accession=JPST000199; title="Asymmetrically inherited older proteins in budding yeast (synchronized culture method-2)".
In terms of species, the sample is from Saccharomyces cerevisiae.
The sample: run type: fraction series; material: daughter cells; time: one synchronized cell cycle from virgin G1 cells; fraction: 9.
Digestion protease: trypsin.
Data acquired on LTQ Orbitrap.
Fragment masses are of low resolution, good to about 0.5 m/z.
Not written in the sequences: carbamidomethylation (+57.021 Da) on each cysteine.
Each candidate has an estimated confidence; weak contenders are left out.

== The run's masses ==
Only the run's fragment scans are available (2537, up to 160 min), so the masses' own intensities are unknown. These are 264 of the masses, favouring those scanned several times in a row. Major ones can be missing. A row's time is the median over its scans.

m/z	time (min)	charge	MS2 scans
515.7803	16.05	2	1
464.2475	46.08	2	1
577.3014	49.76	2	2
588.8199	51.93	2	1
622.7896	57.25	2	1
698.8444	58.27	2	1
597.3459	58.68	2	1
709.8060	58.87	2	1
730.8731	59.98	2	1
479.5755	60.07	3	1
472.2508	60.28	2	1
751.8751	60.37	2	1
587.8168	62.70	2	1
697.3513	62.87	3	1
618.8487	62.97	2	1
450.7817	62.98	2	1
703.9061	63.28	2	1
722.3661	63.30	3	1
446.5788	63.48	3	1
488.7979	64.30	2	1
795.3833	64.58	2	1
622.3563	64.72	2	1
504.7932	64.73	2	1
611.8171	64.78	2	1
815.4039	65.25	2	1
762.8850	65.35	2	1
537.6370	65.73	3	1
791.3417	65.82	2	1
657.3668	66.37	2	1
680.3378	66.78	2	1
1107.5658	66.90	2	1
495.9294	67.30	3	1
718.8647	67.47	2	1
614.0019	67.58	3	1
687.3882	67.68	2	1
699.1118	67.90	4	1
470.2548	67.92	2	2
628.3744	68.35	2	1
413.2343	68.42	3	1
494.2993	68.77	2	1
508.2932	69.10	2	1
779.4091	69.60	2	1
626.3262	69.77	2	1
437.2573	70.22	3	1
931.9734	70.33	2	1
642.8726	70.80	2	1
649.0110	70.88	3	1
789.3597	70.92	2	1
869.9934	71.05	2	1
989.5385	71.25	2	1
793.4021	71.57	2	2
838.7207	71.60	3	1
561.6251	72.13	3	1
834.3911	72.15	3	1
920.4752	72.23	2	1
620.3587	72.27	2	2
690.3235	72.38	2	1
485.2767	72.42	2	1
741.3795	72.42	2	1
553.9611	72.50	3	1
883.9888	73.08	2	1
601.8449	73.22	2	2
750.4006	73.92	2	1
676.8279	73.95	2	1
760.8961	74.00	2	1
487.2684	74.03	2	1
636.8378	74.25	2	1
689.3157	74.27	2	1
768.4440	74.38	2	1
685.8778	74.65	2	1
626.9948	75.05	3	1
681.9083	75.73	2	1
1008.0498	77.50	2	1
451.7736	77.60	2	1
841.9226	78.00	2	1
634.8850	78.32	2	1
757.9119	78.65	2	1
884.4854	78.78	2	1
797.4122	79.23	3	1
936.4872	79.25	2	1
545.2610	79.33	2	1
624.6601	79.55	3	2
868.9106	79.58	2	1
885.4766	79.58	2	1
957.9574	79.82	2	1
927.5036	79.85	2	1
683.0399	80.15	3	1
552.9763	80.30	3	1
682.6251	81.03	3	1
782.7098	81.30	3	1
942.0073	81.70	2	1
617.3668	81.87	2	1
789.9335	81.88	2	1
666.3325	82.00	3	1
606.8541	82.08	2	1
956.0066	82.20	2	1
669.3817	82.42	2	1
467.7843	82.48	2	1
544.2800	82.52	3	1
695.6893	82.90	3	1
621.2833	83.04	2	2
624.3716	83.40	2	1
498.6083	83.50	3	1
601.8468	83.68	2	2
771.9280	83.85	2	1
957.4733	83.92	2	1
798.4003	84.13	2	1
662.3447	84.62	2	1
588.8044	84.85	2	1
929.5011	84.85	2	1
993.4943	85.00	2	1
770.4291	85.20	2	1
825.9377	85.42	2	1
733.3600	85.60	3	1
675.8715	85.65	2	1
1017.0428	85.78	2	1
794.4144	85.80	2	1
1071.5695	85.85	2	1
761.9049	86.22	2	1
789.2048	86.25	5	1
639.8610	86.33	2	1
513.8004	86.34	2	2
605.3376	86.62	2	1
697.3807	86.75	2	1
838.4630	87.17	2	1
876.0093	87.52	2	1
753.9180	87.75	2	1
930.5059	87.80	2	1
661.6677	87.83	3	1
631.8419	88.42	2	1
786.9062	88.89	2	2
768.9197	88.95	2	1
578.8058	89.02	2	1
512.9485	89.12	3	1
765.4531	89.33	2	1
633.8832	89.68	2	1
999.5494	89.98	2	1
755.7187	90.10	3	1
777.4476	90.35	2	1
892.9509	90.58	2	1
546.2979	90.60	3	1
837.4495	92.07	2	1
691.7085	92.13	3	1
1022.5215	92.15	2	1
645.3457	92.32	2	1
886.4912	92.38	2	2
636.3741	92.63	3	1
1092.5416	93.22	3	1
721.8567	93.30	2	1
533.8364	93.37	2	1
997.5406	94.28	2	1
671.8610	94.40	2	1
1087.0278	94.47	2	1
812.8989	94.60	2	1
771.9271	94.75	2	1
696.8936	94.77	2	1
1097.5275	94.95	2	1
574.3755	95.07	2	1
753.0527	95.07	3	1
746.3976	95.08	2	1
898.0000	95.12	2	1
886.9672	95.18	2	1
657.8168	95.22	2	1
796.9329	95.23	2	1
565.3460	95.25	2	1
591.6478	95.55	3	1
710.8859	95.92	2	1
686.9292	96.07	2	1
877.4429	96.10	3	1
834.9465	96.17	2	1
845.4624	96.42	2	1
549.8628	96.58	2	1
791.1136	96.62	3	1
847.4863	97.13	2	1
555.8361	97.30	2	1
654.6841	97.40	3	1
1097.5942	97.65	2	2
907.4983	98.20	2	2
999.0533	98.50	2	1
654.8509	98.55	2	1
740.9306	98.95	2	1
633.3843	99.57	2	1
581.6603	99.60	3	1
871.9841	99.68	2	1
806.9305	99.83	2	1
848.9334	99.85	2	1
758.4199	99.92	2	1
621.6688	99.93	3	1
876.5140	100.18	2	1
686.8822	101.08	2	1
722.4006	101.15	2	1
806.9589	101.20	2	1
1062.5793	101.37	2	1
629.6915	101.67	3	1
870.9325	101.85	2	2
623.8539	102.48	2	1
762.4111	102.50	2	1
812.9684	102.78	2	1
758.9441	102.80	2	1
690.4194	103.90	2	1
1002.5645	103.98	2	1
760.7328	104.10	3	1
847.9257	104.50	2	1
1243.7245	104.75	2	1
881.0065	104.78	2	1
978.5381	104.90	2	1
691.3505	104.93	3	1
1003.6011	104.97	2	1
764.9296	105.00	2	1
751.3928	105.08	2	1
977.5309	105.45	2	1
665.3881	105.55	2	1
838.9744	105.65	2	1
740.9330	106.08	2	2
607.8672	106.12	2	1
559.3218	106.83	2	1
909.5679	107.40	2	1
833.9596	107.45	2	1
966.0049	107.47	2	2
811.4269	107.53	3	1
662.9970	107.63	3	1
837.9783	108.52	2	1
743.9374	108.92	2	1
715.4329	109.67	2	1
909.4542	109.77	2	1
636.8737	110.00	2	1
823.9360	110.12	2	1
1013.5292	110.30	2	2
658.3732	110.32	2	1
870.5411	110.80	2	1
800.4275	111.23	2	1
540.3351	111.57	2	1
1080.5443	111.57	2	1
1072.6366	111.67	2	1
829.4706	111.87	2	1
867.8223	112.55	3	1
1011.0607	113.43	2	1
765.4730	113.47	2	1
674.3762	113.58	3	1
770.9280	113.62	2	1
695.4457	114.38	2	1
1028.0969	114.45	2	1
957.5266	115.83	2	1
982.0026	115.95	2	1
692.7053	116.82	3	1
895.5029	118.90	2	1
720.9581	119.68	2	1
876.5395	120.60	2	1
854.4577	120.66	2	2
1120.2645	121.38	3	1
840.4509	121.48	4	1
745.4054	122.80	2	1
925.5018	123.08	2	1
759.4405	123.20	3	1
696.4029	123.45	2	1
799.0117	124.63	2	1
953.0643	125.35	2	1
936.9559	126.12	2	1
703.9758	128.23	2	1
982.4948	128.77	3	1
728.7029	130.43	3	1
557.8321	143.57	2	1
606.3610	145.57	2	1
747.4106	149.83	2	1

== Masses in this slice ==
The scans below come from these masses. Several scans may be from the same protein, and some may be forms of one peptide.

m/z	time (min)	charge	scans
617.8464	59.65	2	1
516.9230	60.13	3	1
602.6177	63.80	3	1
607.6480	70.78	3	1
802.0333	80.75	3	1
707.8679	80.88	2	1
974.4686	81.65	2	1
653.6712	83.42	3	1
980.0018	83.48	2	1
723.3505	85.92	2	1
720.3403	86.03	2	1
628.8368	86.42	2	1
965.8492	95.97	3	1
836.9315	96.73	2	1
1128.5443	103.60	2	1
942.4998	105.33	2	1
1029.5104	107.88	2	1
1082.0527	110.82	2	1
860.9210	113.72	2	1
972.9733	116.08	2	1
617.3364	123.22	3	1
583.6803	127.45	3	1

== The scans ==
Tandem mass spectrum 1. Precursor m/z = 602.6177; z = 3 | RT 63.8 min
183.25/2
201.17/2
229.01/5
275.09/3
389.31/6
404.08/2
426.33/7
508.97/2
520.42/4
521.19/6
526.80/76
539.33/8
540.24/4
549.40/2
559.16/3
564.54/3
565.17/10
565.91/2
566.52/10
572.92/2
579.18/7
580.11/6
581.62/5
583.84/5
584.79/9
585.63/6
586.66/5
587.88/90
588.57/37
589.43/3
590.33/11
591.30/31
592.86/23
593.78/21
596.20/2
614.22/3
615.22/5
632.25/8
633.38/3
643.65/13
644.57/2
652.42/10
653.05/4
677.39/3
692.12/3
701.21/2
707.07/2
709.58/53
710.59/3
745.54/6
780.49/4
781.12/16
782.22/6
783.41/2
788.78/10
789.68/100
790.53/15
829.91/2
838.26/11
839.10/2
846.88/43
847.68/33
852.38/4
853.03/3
Assignments:
201.17 → a(2)
229.01 → b(2)
526.80 → y(13)^3
539.33 → y(9)^2
565.17 → y(14)^3
587.88 → y(10)^2
614.22 → b(5)-H2O
615.22 → b(5)-NH3
632.25 → b(5)
633.38 → b(5) 13C
643.65 → y(11)-H2O^2 or y(11)-NH3^2
652.42 → y(11)^2
709.58 → y(12)^2
745.54 → y(6)
789.68 → y(13)^2
846.88 → y(14)^2
ID: IDCNEPNSMSLIHNR[Label:13C(6)] 0.99
From: DNA replication licensing factor MCM4 (MCM4, P30665)

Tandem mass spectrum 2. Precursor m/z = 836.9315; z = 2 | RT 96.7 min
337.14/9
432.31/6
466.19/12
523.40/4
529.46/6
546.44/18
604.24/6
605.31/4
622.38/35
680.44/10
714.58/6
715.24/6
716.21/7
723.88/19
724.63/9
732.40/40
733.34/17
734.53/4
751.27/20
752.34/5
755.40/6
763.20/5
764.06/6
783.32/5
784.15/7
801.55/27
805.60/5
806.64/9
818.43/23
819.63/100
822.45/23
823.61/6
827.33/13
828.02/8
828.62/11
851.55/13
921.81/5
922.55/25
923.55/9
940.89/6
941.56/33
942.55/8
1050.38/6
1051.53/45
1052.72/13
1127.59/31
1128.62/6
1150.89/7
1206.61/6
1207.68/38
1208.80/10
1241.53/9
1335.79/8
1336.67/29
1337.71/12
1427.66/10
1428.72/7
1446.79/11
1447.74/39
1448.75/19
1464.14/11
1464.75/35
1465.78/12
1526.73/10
Assignments:
337.14 → b(3)
466.19 → b(4)
523.40 → b(5)
604.24 → b(6)-H2O
622.38 → b(6)
723.88 → y(12)-H2O^2
751.27 → b(7)
752.34 → b(7) 13C
801.55 → y(13)^2
822.45 → b(8)
823.61 → b(8) 13C
828.02 → precursor-H2O^2
851.55 → y(6)
922.55 → y(7)
923.55 → y(7) 13C
1051.53 → y(8)
1052.72 → y(8) 13C
1207.68 → y(10)
1208.80 → y(10) 13C
1336.67 → y(11)
1337.71 → y(11) 13C
1446.79 → y(12)-H2O
1447.74 → y(12)-NH3
1448.75 → y(12)-NH3 13C
1464.75 → y(12)
1465.78 → y(12) 13C
ID: AHQEGVEALWNWVK[Label:13C(6)] 0.99
From: Aminopeptidase 2, mitochondrial (APE2, P32454)

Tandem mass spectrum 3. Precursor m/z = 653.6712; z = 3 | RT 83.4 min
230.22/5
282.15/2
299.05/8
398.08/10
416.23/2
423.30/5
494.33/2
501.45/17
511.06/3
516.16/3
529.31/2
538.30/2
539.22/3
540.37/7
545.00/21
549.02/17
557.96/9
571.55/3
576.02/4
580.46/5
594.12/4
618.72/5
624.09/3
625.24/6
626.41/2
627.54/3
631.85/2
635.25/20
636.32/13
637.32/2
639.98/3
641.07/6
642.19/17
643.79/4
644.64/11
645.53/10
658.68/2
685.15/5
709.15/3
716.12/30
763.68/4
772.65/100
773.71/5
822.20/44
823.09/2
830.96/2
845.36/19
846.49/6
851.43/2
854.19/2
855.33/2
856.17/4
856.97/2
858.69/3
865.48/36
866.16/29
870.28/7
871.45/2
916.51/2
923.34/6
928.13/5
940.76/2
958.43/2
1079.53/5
Assignments:
230.22 → b(2)
299.05 → b(3)-H2O
398.08 → b(4)-H2O
416.23 → b(4)
501.45 → y(9)^2
529.31 → b(5)
545.00 → y(10)^2
549.02 → b(10)-H2O^2
557.96 → b(10)^2
716.12 → y(13)^2
772.65 → y(14)^2
822.20 → y(15)^2
845.36 → y(8)
846.49 → y(8) 13C
865.48 → y(16)^2
958.43 → b(9)
ID: NDSVLDNLSRPQLAAMSK 0.99
From: Mitochondrial distribution and morphology protein 38 (MDM38, Q08179)

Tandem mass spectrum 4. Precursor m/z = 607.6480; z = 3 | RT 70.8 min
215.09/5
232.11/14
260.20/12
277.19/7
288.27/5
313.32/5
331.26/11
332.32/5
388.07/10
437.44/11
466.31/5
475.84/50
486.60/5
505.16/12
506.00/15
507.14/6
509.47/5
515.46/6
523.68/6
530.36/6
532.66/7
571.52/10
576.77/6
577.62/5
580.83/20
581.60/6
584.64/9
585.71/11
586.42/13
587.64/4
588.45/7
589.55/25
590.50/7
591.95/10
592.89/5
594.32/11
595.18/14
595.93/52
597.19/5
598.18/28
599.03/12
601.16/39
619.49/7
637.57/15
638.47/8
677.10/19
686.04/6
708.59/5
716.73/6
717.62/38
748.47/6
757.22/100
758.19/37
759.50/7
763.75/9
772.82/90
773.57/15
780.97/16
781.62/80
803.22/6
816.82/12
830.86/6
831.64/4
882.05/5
Assignments:
232.11 → a(2)
260.20 → b(2)
388.07 → b(3)
580.83 → y(10)^2
589.55 → b(10)^2
637.57 → y(11)^2
717.62 → y(12)^2
757.22 → y(6)
758.19 → y(6) 13C
781.62 → y(13)^2
830.86 → y(14)^2
ID: CVQCITSNTLEDLK[Label:13C(6)]K[Label:13C(6)] 0.99
From: tRNA ligase (TRL1, P09880)

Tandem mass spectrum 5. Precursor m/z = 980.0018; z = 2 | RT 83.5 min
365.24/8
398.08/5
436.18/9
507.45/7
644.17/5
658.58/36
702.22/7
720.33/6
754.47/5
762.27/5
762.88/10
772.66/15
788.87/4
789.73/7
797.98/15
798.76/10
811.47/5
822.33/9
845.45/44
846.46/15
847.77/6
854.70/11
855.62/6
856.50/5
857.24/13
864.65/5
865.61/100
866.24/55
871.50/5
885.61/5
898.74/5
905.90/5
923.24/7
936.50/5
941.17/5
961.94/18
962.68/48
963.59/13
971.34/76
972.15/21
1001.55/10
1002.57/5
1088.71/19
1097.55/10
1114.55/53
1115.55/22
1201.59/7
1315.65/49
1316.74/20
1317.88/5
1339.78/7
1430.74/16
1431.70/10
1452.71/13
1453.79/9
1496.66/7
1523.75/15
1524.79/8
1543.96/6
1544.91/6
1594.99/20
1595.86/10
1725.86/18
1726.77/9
The same neutral mass as scan 3, in a different charge state and at about the same time. The peaks in common include that scan's y(8), y(14)^2, y(15)^2 and y(16)^2.
Assignments:
365.24 → y(3)
398.08 → b(4)-H2O
436.18 → y(4)
507.45 → y(5)
644.17 → b(6)
658.58 → y(12)^2
772.66 → y(14)^2
797.98 → b(15)^2
822.33 → y(15)^2
845.45 → y(8)
846.46 → y(8) 13C
865.61 → y(16)^2
871.50 → b(8)
923.24 → y(17)^2
971.34 → precursor-H2O^2
1001.55 → y(9)
1002.57 → y(9) 13C
1088.71 → y(10)
1097.55 → b(10)-NH3
1114.55 → b(10)
1115.55 → b(10) 13C
1201.59 → y(11)
1315.65 → y(12)
1316.74 → y(12) 13C
1339.78 → b(12)
1430.74 → y(13)
1431.70 → y(13) 13C
1452.71 → b(13)
1453.79 → b(13) 13C
1523.75 → b(14)
1524.79 → b(14) 13C
1543.96 → y(14)
1544.91 → y(14) 13C
1594.99 → b(15)
1595.86 → b(15) 13C
1725.86 → b(16)
1726.77 → b(16) 13C
ID: NDSVLDNLSRPQLAAMSK 0.99
From: Mitochondrial distribution and morphology protein 38 (MDM38, Q08179)

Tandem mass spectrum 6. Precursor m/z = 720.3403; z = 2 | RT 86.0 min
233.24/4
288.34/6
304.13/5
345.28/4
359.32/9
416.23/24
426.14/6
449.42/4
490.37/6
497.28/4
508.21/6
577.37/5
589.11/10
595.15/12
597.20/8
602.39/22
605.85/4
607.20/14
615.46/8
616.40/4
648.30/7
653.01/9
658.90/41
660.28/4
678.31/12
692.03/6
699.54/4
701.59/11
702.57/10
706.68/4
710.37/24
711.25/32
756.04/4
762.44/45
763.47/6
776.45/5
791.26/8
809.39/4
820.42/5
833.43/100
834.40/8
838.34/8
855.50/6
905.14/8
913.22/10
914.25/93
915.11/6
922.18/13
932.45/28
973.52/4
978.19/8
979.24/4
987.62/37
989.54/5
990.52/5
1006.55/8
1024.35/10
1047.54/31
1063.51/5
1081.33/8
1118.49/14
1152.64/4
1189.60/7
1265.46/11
Assignments:
233.24 → b(2)-H2O
288.34 → y(2)
304.13 → b(3)-H2O
359.32 → y(3)
416.23 → y(4)
490.37 → b(5)-H2O
508.21 → b(5)
589.11 → b(6)-H2O
595.15 → y(11)^2
602.39 → y(5)
607.20 → b(6)
660.28 → b(7)-H2O
678.31 → b(7)
711.25 → precursor-H2O^2
762.44 → y(6)
763.47 → y(6) 13C
820.42 → b(8)-H2O
833.43 → y(7)
834.40 → y(7) 13C
838.34 → b(8)
932.45 → y(8)
1006.55 → b(9)-H2O
1024.35 → b(9)
1047.54 → y(9)
1063.51 → b(10)-H2O
1081.33 → b(10)
1118.49 → y(10)
1152.64 → b(11)
1189.60 → y(11)
1265.46 → b(12)
ID: YSAADVACWGALR 0.99
From: Glutamate--tRNA ligase, cytoplasmic (GUS1, P46655)

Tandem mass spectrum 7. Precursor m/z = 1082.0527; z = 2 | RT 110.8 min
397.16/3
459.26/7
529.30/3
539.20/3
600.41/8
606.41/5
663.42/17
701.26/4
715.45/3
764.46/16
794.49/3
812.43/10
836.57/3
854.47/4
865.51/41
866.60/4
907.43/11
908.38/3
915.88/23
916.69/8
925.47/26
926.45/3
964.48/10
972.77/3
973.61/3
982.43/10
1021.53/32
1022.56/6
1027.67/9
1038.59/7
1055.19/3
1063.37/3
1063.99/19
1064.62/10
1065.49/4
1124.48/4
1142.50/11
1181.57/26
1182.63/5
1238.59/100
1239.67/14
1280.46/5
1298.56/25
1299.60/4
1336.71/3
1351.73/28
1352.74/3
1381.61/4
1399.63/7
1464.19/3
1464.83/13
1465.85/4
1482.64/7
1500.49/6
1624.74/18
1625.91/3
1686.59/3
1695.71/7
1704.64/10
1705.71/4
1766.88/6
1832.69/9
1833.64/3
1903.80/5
Assignments:
397.16 → b(4)
459.26 → y(5)
539.20 → b(6)
606.41 → y(6)
663.42 → y(7)
764.46 → y(8)
794.49 → b(8)-H2O
812.43 → b(8)
865.51 → y(9)
866.60 → y(9) 13C
907.43 → b(9)-H2O
908.38 → b(9)-H2O 13C
925.47 → b(9)
926.45 → b(9) 13C
964.48 → y(10) or b(10)-H2O
982.43 → b(10)
1021.53 → y(11)
1022.56 → y(11) 13C
1124.48 → b(11)-H2O
1142.50 → b(11)
1181.57 → y(12)
1182.63 → y(12) 13C
1238.59 → y(13)
1239.67 → y(13) 13C
1280.46 → b(13)-H2O
1298.56 → b(13)
1299.60 → b(13) 13C
1351.73 → y(14)
1352.74 → y(14) 13C
1381.61 → b(14)-H2O
1399.63 → b(14)
1464.83 → y(15)
1465.85 → y(15) 13C
1482.64 → b(15)-H2O
1500.49 → b(15)
1624.74 → y(16)
1625.91 → y(16) 13C
1695.71 → y(17)
1704.64 → b(17)
1705.71 → b(17) 13C
1766.88 → y(18)
1832.69 → b(19)
1833.64 → b(19) 13C
1903.80 → b(20)
ID: APLDAACLLGCGVTTGFGAALK 0.99
From: S-(hydroxymethyl)glutathione dehydrogenase (SFA1, P32771)

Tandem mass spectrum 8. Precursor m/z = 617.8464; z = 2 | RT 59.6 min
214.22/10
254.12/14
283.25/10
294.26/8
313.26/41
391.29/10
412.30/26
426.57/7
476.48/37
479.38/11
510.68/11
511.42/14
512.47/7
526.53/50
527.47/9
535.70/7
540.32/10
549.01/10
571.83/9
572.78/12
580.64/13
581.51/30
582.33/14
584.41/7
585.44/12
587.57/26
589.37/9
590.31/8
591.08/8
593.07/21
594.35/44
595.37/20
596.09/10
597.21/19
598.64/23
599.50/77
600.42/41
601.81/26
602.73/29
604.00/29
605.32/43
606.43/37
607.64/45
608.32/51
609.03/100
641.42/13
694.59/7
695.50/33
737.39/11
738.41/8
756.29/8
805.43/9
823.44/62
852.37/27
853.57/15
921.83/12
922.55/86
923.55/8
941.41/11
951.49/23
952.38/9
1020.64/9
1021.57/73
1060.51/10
Assignments:
214.22 → b(2)
294.26 → y(2)
313.26 → b(3)
412.30 → b(4)
479.38 → y(4)
511.42 → y(9)^2
540.32 → b(5)
594.35 → y(5)
595.37 → y(5) 13C
609.03 → precursor-H2O^2
641.42 → b(6)
695.50 → y(6)
756.29 → b(7)
805.43 → y(7)-H2O
823.44 → y(7)
922.55 → y(8)
941.41 → b(9)
1021.57 → y(9)
ID: NVVVQTDGQLR[Label:13C(6)] 0.99
From: Glutamate synthase [NADH] (GLT1, Q12680)

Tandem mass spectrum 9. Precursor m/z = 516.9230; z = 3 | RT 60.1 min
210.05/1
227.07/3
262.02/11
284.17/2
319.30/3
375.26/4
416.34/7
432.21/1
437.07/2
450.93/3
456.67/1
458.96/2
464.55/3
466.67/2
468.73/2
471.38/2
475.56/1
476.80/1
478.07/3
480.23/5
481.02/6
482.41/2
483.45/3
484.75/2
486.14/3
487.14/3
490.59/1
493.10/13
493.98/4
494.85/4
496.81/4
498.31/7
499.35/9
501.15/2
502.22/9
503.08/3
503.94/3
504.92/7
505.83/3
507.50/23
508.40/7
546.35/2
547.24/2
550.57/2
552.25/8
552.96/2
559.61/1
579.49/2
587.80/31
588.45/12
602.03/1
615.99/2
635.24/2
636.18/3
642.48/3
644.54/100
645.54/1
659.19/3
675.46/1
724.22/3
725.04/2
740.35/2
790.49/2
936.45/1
Assignments:
262.02 → b(2)
375.26 → b(3)
499.35 → b(9)^2
587.80 → y(11)^2
644.54 → y(12)^2
ID: TCIALGHDENISGR[Label:13C(6)] 0.45
From: GID complex subunit 7 (GID7, P25569), if the peptide is right

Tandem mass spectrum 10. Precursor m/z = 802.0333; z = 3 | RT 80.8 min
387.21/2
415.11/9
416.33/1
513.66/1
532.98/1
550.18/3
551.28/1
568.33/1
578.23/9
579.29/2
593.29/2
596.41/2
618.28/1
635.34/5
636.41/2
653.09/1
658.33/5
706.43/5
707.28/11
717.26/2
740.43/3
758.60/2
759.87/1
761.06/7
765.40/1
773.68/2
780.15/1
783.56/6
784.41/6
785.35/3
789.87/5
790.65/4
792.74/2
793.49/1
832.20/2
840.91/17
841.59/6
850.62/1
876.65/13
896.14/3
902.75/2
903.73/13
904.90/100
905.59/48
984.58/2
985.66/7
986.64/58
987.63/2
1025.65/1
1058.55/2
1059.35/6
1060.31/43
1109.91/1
Assignments:
415.11 → b(4)-H2O
578.23 → b(5)-H2O
579.29 → b(5)-H2O 13C
635.34 → b(6)-H2O
636.41 → b(6)-H2O 13C
706.43 → b(7)-H2O
761.06 → y(14)^2
840.91 → y(15)^2
876.65 → y(16)^2
904.90 → y(17)^2
986.64 → y(18)^2
1060.31 → y(19)^2
ID: EGVFYGACSELCGTGHANMPIK[Label:13C(6)] 0.90
From: Cytochrome c oxidase subunit 2 (COX2, P00410)

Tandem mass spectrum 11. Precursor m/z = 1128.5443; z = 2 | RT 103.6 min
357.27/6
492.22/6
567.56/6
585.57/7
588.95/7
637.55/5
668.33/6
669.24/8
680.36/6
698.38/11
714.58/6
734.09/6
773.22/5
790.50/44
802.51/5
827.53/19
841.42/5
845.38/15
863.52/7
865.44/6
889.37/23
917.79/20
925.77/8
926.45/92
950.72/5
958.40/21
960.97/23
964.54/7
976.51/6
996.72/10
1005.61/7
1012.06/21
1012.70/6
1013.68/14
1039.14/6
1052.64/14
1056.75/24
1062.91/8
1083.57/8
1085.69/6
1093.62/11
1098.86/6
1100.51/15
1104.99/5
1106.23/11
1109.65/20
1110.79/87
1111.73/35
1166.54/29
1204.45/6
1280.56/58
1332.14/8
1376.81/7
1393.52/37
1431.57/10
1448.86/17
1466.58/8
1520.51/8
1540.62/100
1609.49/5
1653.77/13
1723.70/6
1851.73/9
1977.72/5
Assignments:
357.27 → y(3)-NH3
698.38 → b(7)-H2O
773.22 → y(6)-NH3
790.50 → y(6)
827.53 → y(13)^2
845.38 → b(8)-H2O
863.52 → b(8)
889.37 → y(7)
926.45 → y(15)^2
958.40 → b(9)-H2O
976.51 → b(9)
996.72 → y(17)-H2O^2
1005.61 → y(17)^2
1052.64 → y(8)
1062.91 → y(18)^2
1166.54 → y(9)
1204.45 → b(11)
1280.56 → y(10)
1376.81 → y(11)-NH3
1393.52 → y(11)
1466.58 → b(13)
1540.62 → y(12)
1609.49 → b(14)-NH3
1653.77 → y(13)
1851.73 → y(15)
1977.72 → b(17)-H2O
ID: MDGTPTLFLNNYVCQQLNK 0.99
From: Carnitine O-acetyltransferase, mitochondrial (CAT2, P32796)

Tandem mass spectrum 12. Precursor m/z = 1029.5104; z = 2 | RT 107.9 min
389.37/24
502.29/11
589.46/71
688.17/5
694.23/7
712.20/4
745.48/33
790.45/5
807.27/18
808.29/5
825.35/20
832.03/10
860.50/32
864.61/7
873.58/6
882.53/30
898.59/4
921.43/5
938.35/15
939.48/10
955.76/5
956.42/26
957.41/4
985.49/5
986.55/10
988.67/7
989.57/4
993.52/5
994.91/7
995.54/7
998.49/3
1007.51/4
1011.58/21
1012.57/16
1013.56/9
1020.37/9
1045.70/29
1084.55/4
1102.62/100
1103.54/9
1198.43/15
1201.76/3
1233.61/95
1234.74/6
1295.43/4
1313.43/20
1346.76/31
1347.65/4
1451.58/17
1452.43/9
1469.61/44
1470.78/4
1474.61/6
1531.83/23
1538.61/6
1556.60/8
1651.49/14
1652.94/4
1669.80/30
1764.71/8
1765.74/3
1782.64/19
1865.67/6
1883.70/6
Assignments:
389.37 → y(3)
502.29 → y(4)
589.46 → y(5)
694.23 → b(6)-H2O
712.20 → b(6)
745.48 → y(7)
807.27 → b(7)-H2O
825.35 → b(7)
832.03 → y(16)^2
860.50 → y(8)
873.58 → y(17)-H2O^2
882.53 → y(17)^2
938.35 → b(8)-H2O
956.42 → b(8)
957.41 → b(8) 13C
985.49 → a(9)
988.67 → y(9)
989.57 → y(9) 13C
995.54 → b(9)-H2O
1020.37 → precursor-H2O^2
1045.70 → y(10)
1084.55 → y(11)-H2O
1102.62 → y(11)
1103.54 → y(11) 13C
1198.43 → b(11)
1233.61 → y(12)
1234.74 → y(12) 13C
1295.43 → b(12)-H2O
1313.43 → b(12)
1346.76 → y(13)
1347.65 → y(13) 13C
1451.58 → b(14)-H2O
1452.43 → b(14)-H2O 13C
1469.61 → b(14)
1470.78 → b(14) 13C
1474.61 → y(14)
1531.83 → y(15)
1538.61 → b(15)-H2O
1556.60 → b(15)
1652.94 → b(16)-NH3
1669.80 → b(16)
1764.71 → b(17)-H2O
1782.64 → b(17)
ID: FFTMGQIMGGQDGVSIITR 0.99
From: Assembly chaperone of RPL4 (ACL4, Q03771)

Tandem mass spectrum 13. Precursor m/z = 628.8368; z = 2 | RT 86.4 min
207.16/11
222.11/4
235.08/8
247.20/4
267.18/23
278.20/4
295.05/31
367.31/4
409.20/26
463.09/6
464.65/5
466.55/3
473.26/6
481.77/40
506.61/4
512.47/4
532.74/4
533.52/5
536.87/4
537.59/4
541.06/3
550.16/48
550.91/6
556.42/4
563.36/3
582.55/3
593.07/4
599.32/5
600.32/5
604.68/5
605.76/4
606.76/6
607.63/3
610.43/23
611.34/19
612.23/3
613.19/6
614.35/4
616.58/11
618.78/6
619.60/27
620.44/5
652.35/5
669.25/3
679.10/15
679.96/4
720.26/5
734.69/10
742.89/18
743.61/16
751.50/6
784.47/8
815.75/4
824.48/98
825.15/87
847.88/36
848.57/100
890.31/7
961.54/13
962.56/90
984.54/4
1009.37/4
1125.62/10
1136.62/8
Assignments:
267.18 → a(2)
295.05 → b(2)
367.31 → y(3)
409.20 → b(3)
481.77 → y(9)^2
563.36 → y(10)^2
619.60 → precursor-H2O^2
652.35 → y(6)
720.26 → b(6)
751.50 → y(7)
848.57 → y(8)
890.31 → b(8)
962.56 → y(9)
1125.62 → y(10)
ID: MYNPVDAVLTK[Label:13C(6)] 0.99
From: Lysophospholipid acyltransferase (ALE1, Q08548)

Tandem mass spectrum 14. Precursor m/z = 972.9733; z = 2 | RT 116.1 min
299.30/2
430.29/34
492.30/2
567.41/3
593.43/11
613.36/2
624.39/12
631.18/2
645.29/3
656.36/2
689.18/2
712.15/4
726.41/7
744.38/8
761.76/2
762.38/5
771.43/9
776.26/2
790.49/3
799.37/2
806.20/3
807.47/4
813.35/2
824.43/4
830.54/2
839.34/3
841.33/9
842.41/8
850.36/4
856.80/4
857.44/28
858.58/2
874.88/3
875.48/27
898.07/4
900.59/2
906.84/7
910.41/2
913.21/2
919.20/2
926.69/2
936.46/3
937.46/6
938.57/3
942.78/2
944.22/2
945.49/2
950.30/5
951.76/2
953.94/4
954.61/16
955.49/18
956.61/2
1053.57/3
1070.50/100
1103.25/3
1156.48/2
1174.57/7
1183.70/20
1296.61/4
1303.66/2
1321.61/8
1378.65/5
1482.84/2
Assignments:
567.41 → y(5)
624.39 → y(6)
631.18 → b(6)-H2O
744.38 → b(7)-H2O
762.38 → b(7)
771.43 → y(7)
807.47 → y(15)^2
824.43 → y(8)-H2O
841.33 → b(16)-H2O^2
842.41 → y(8)
857.44 → b(8)-H2O
858.58 → b(8)-H2O 13C
875.48 → b(8)
954.61 → b(9)-H2O
955.49 → y(9)-H2O
956.61 → y(9)-H2O 13C
1053.57 → y(10)-NH3
1070.50 → y(10)
1156.48 → b(11)-H2O
1174.57 → b(11)
1183.70 → y(11)
1296.61 → y(12)
1303.66 → b(12)-H2O
1321.61 → b(12)
1378.65 → b(13)
1482.84 → y(14)
ID: VMTMGELLPMAFGPSHLN 0.99
From: Cytidine deaminase (CDD1, Q06549)

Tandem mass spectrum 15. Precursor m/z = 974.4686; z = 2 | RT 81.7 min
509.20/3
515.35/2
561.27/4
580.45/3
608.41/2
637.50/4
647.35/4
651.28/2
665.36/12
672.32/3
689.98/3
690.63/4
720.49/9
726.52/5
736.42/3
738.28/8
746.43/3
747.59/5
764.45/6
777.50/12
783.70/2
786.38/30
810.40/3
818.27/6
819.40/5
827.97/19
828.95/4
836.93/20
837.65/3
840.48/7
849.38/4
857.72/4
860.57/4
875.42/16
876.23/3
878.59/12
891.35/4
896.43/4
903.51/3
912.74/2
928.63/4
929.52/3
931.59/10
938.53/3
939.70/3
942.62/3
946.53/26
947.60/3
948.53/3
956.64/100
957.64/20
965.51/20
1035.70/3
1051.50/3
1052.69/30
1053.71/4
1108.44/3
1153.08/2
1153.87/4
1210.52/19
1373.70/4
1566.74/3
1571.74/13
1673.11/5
Assignments:
720.49 → b(6)-H2O
726.52 → y(6)
738.28 → b(6)
777.50 → b(7)-H2O or y(14)-H2O^2
786.38 → y(14)^2
827.97 → y(15)-H2O^2
836.93 → y(15)^2
840.48 → y(7)
878.59 → b(8)-H2O
896.43 → b(8)
938.53 → y(8)-NH3
965.51 → precursor-H2O^2
1052.69 → y(9)
1053.71 → y(9) 13C
1108.44 → b(10)
1210.52 → y(11)
1373.70 → y(12)
1571.74 → y(14)
ID: FQTPTYGTPDNGNFLNR[Label:13C(6)] 0.99
From: Regulatory protein ADR1 (ADR1, P07248)

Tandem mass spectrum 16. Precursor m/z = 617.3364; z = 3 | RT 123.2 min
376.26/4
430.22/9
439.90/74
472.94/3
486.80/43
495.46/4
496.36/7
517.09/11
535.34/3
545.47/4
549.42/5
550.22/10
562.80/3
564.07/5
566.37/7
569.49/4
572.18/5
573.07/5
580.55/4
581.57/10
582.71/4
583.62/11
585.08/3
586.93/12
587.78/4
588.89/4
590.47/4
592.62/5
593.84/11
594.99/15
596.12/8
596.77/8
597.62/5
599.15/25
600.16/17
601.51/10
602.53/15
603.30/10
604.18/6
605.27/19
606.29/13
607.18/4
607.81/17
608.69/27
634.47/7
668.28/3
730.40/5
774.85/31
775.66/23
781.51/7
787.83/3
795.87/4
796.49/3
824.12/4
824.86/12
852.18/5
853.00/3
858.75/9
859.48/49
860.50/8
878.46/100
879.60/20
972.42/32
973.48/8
Assignments:
430.22 → b(7)^2
439.90 → y(7)^2
486.80 → b(8)^2
496.36 → y(8)^2
608.69 → b(10)^2
730.40 → b(6)
781.51 → y(6)
859.48 → b(7)
860.50 → b(7) 13C
878.46 → y(7)
879.60 → y(7) 13C
972.42 → b(8)
973.48 → b(8) 13C
ID: CVPIIFEIPFNPIYK 0.99
From: Exportin-T (LOS1, P33418)

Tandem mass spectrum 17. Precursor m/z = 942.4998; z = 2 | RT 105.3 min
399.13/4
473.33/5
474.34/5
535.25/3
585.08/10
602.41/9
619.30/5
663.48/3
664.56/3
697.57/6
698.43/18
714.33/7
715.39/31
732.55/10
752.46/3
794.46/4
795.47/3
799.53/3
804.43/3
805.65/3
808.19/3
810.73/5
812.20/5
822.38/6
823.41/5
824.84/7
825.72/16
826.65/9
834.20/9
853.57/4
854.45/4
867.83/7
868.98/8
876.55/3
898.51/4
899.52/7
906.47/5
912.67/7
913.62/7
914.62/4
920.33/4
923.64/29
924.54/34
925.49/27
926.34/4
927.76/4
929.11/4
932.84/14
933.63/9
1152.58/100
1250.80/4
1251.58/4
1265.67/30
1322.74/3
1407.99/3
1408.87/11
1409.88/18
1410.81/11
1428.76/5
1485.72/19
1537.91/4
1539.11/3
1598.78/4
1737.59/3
Assignments:
399.13 → b(4)
602.41 → b(6)-NH3
619.30 → b(6)
714.33 → b(7)-H2O
715.39 → b(7)-NH3 or y(11)^2
732.55 → b(7)
1152.58 → y(9)
1265.67 → y(10)
1428.76 → y(11)
1485.72 → y(12)
1598.78 → y(13)
ID: NGNIGYIPYNYIEIIK 0.90
From: Peroxisomal membrane protein PEX13 (PEX13, P80667)

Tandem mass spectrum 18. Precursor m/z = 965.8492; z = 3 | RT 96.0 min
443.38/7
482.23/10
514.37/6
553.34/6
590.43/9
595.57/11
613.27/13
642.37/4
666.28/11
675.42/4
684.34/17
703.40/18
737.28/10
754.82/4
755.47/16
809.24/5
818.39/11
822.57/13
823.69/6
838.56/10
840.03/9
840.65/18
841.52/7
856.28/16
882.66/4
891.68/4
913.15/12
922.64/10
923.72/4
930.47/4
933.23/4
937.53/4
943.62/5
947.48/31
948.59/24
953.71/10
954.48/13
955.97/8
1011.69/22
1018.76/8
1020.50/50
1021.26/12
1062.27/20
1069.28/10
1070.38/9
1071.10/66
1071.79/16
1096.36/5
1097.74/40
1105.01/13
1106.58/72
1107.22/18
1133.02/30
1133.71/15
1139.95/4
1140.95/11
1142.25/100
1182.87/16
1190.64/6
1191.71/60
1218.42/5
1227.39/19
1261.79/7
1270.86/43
Assignments:
443.38 → b(6)
514.37 → b(7)
613.27 → b(8)
666.28 → b(9)-H2O
684.34 → b(9)
737.28 → b(10)-H2O
755.47 → b(10)
856.28 → b(11) or b(19)^2
913.15 → y(16)^2
1011.69 → y(18)-H2O^2
1020.50 → y(18)^2
1062.27 → y(19)-H2O^2
1071.10 → y(19)^2
1097.74 → y(20)-H2O^2
1106.58 → y(20)^2
1142.25 → y(21)^2
1191.71 → y(22)^2
1227.39 → y(23)^2
1261.79 → y(24)-H2O^2
1270.86 → y(24)^2
ID: GGGAISAVAATNTPIIFIGTGEHIHDLEK[Label:13C(6)] 0.90
From: Signal recognition particle subunit SRP54 (SRP54, P20424)

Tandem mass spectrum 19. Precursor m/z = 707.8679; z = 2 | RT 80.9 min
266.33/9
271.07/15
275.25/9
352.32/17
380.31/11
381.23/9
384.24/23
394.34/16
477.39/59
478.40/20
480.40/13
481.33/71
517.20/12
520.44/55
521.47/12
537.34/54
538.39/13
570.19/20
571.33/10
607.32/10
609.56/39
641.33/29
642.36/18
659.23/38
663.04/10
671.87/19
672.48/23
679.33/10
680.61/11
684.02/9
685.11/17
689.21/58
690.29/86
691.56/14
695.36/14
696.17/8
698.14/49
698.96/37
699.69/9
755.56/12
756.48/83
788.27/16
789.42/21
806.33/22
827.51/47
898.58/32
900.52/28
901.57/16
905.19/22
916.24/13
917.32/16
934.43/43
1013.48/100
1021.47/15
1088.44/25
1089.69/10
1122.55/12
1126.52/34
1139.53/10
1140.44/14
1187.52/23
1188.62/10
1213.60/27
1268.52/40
Assignments:
271.07 → b(3)-H2O
384.24 → b(4)-H2O
394.34 → y(3)
481.33 → y(4)
517.20 → b(5)
570.19 → b(6)-H2O
571.33 → b(6)-H2O 13C
607.32 → y(11)^2
609.56 → y(5)
641.33 → b(7)-H2O
659.23 → b(7)
756.48 → y(6)
788.27 → b(8)-H2O
789.42 → b(8)-NH3
806.33 → b(8)
827.51 → y(7)
898.58 → y(8)
917.32 → b(9)-NH3
934.43 → b(9)
1013.48 → y(9)
1021.47 → b(10)
1126.52 → y(10)
1213.60 → y(11)
ID: NSSIDAAFQSLQK[Label:13C(6)] 0.99
From: ATP synthase subunit 5, mitochondrial (ATP5, P09457)

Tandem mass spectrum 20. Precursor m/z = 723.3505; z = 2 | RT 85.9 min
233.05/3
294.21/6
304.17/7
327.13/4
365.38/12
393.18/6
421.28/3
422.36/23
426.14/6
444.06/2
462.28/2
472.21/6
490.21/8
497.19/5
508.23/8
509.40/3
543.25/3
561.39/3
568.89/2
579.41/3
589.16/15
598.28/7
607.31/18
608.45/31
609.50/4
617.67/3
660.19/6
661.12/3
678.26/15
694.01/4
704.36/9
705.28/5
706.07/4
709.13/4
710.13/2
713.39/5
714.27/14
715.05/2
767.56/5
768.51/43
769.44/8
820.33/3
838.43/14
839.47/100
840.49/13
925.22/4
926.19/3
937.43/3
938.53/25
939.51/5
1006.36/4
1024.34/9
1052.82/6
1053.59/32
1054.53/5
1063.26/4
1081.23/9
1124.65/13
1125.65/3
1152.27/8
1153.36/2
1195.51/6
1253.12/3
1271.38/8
Compared with scan 6, the neutral mass is about 6.02 Da heavier. Recurring here: that scan's b(5), b(6), b(7), b(8) and b(9). Moved by the same mass: scan 6's y(3) to 365.38, y(4) to 422.36, y(5) to 608.45, y(6) to 768.51, y(7) to 839.47.
Assignments:
233.05 → b(2)-H2O
304.17 → b(3)-H2O
365.38 → y(3)
393.18 → b(4)
422.36 → y(4)
490.21 → b(5)-H2O
508.23 → b(5)
509.40 → b(5) 13C
589.16 → b(6)-H2O or y(11)-H2O^2
607.31 → b(6)
608.45 → y(5)
609.50 → y(5) 13C
678.26 → b(7)
714.27 → precursor-H2O^2
768.51 → y(6)
769.44 → y(6) 13C
820.33 → b(8)-H2O
838.43 → b(8)
839.47 → y(7)
840.49 → y(7) 13C
938.53 → y(8)
939.51 → y(8) 13C
1006.36 → b(9)-H2O
1024.34 → b(9)
1053.59 → y(9)
1054.53 → y(9) 13C
1124.65 → y(10)
1125.65 → y(10) 13C
ID: YSAADVACWGALR[Label:13C(6)] 0.99
From: Glutamate--tRNA ligase, cytoplasmic (GUS1, P46655)

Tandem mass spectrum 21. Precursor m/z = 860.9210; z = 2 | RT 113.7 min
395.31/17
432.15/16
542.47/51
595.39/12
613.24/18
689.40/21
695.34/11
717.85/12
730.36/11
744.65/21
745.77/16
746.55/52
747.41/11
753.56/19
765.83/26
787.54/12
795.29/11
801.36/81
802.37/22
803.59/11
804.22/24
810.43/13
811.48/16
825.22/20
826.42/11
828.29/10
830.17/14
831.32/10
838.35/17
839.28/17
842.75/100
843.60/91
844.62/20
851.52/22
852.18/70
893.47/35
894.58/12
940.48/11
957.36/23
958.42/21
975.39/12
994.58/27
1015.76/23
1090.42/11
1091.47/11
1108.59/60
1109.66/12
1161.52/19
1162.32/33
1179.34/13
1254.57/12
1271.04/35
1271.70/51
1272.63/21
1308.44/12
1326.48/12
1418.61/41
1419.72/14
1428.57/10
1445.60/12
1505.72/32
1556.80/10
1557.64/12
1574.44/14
Assignments:
395.31 → y(3)
432.15 → b(4)-H2O
542.47 → y(4)
613.24 → b(5)
689.40 → y(5)
746.55 → y(6)
747.41 → y(6) 13C
753.56 → y(12)^2
810.43 → b(7)-H2O
828.29 → b(7)
852.18 → precursor-H2O^2
893.47 → y(7)
894.58 → y(7) 13C
957.36 → b(8)-H2O
975.39 → b(8)
994.58 → y(8)
1108.59 → y(9)
1109.66 → y(9) 13C
1161.52 → b(10)-H2O
1271.70 → y(10)
1272.63 → y(10) 13C
1326.48 → b(11)
1418.61 → y(11)
1419.72 → y(11) 13C
1505.72 → y(12)
ID: NTSFYNTFGFFLEK[Label:13C(6)] 0.99
From: CAAX prenyl protease 1 (STE24, P47154)

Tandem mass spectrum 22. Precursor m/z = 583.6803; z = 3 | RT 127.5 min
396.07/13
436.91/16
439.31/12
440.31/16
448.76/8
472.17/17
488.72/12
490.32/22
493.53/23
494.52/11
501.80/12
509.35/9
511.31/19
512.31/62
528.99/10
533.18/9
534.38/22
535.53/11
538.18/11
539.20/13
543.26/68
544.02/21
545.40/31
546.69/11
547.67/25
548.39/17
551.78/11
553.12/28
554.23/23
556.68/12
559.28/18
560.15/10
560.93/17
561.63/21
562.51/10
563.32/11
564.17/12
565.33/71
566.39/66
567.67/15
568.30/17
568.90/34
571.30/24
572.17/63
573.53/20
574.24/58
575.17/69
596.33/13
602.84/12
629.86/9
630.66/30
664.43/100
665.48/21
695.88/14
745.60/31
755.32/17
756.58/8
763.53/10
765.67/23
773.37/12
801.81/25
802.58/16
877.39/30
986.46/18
Assignments:
436.91 → b(9)^2
439.31 → y(8)^2
488.72 → y(9)^2
490.32 → b(5)
543.26 → b(11)^2
630.66 → y(12)^2
664.43 → y(6)
665.48 → y(6) 13C
763.53 → y(7)
773.37 → b(8)
801.81 → y(16)^2
877.39 → y(8)
986.46 → b(10)
ID: FAASIPSVVNVLDAVIK[Label:13C(6)] 0.99
From: Importin subunit beta-4 (KAP123, P40069)

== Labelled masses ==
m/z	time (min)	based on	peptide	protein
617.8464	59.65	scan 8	NVVVQTDGQLR[Label:13C(6)]	GLT1
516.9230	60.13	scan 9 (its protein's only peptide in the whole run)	TCIALGHDENISGR[Label:13C(6)] (only a guess)	GID7, if the peptide is right (rests on one peptide)
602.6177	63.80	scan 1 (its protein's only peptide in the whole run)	IDCNEPNSMSLIHNR[Label:13C(6)]	MCM4 (rests on one peptide)
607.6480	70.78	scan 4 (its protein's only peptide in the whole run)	CVQCITSNTLEDLK[Label:13C(6)]K[Label:13C(6)]	TRL1 (rests on one peptide)
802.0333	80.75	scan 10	EGVFYGACSELCGTGHANMPIK[Label:13C(6)]	COX2
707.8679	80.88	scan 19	NSSIDAAFQSLQK[Label:13C(6)]	ATP5
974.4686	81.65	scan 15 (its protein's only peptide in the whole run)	FQTPTYGTPDNGNFLNR[Label:13C(6)]	ADR1 (rests on one peptide)
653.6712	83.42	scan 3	NDSVLDNLSRPQLAAMSK	MDM38
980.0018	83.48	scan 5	NDSVLDNLSRPQLAAMSK	MDM38
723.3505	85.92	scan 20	YSAADVACWGALR[Label:13C(6)]	GUS1
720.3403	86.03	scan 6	YSAADVACWGALR	GUS1
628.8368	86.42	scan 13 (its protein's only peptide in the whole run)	MYNPVDAVLTK[Label:13C(6)]	ALE1 (rests on one peptide)
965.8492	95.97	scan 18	GGGAISAVAATNTPIIFIGTGEHIHDLEK[Label:13C(6)]	SRP54
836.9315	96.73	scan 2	AHQEGVEALWNWVK[Label:13C(6)]	APE2
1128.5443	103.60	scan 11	MDGTPTLFLNNYVCQQLNK	CAT2
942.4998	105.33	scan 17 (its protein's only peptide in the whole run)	NGNIGYIPYNYIEIIK	PEX13 (rests on one peptide)
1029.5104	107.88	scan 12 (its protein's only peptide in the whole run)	FFTMGQIMGGQDGVSIITR	ACL4 (rests on one peptide)
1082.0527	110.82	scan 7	APLDAACLLGCGVTTGFGAALK	SFA1
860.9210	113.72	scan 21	NTSFYNTFGFFLEK[Label:13C(6)]	STE24
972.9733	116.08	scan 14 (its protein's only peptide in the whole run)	VMTMGELLPMAFGPSHLN	CDD1 (rests on one peptide)
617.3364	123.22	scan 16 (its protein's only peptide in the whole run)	CVPIIFEIPFNPIYK	LOS1 (rests on one peptide)
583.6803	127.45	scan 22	FAASIPSVVNVLDAVIK[Label:13C(6)]	KAP123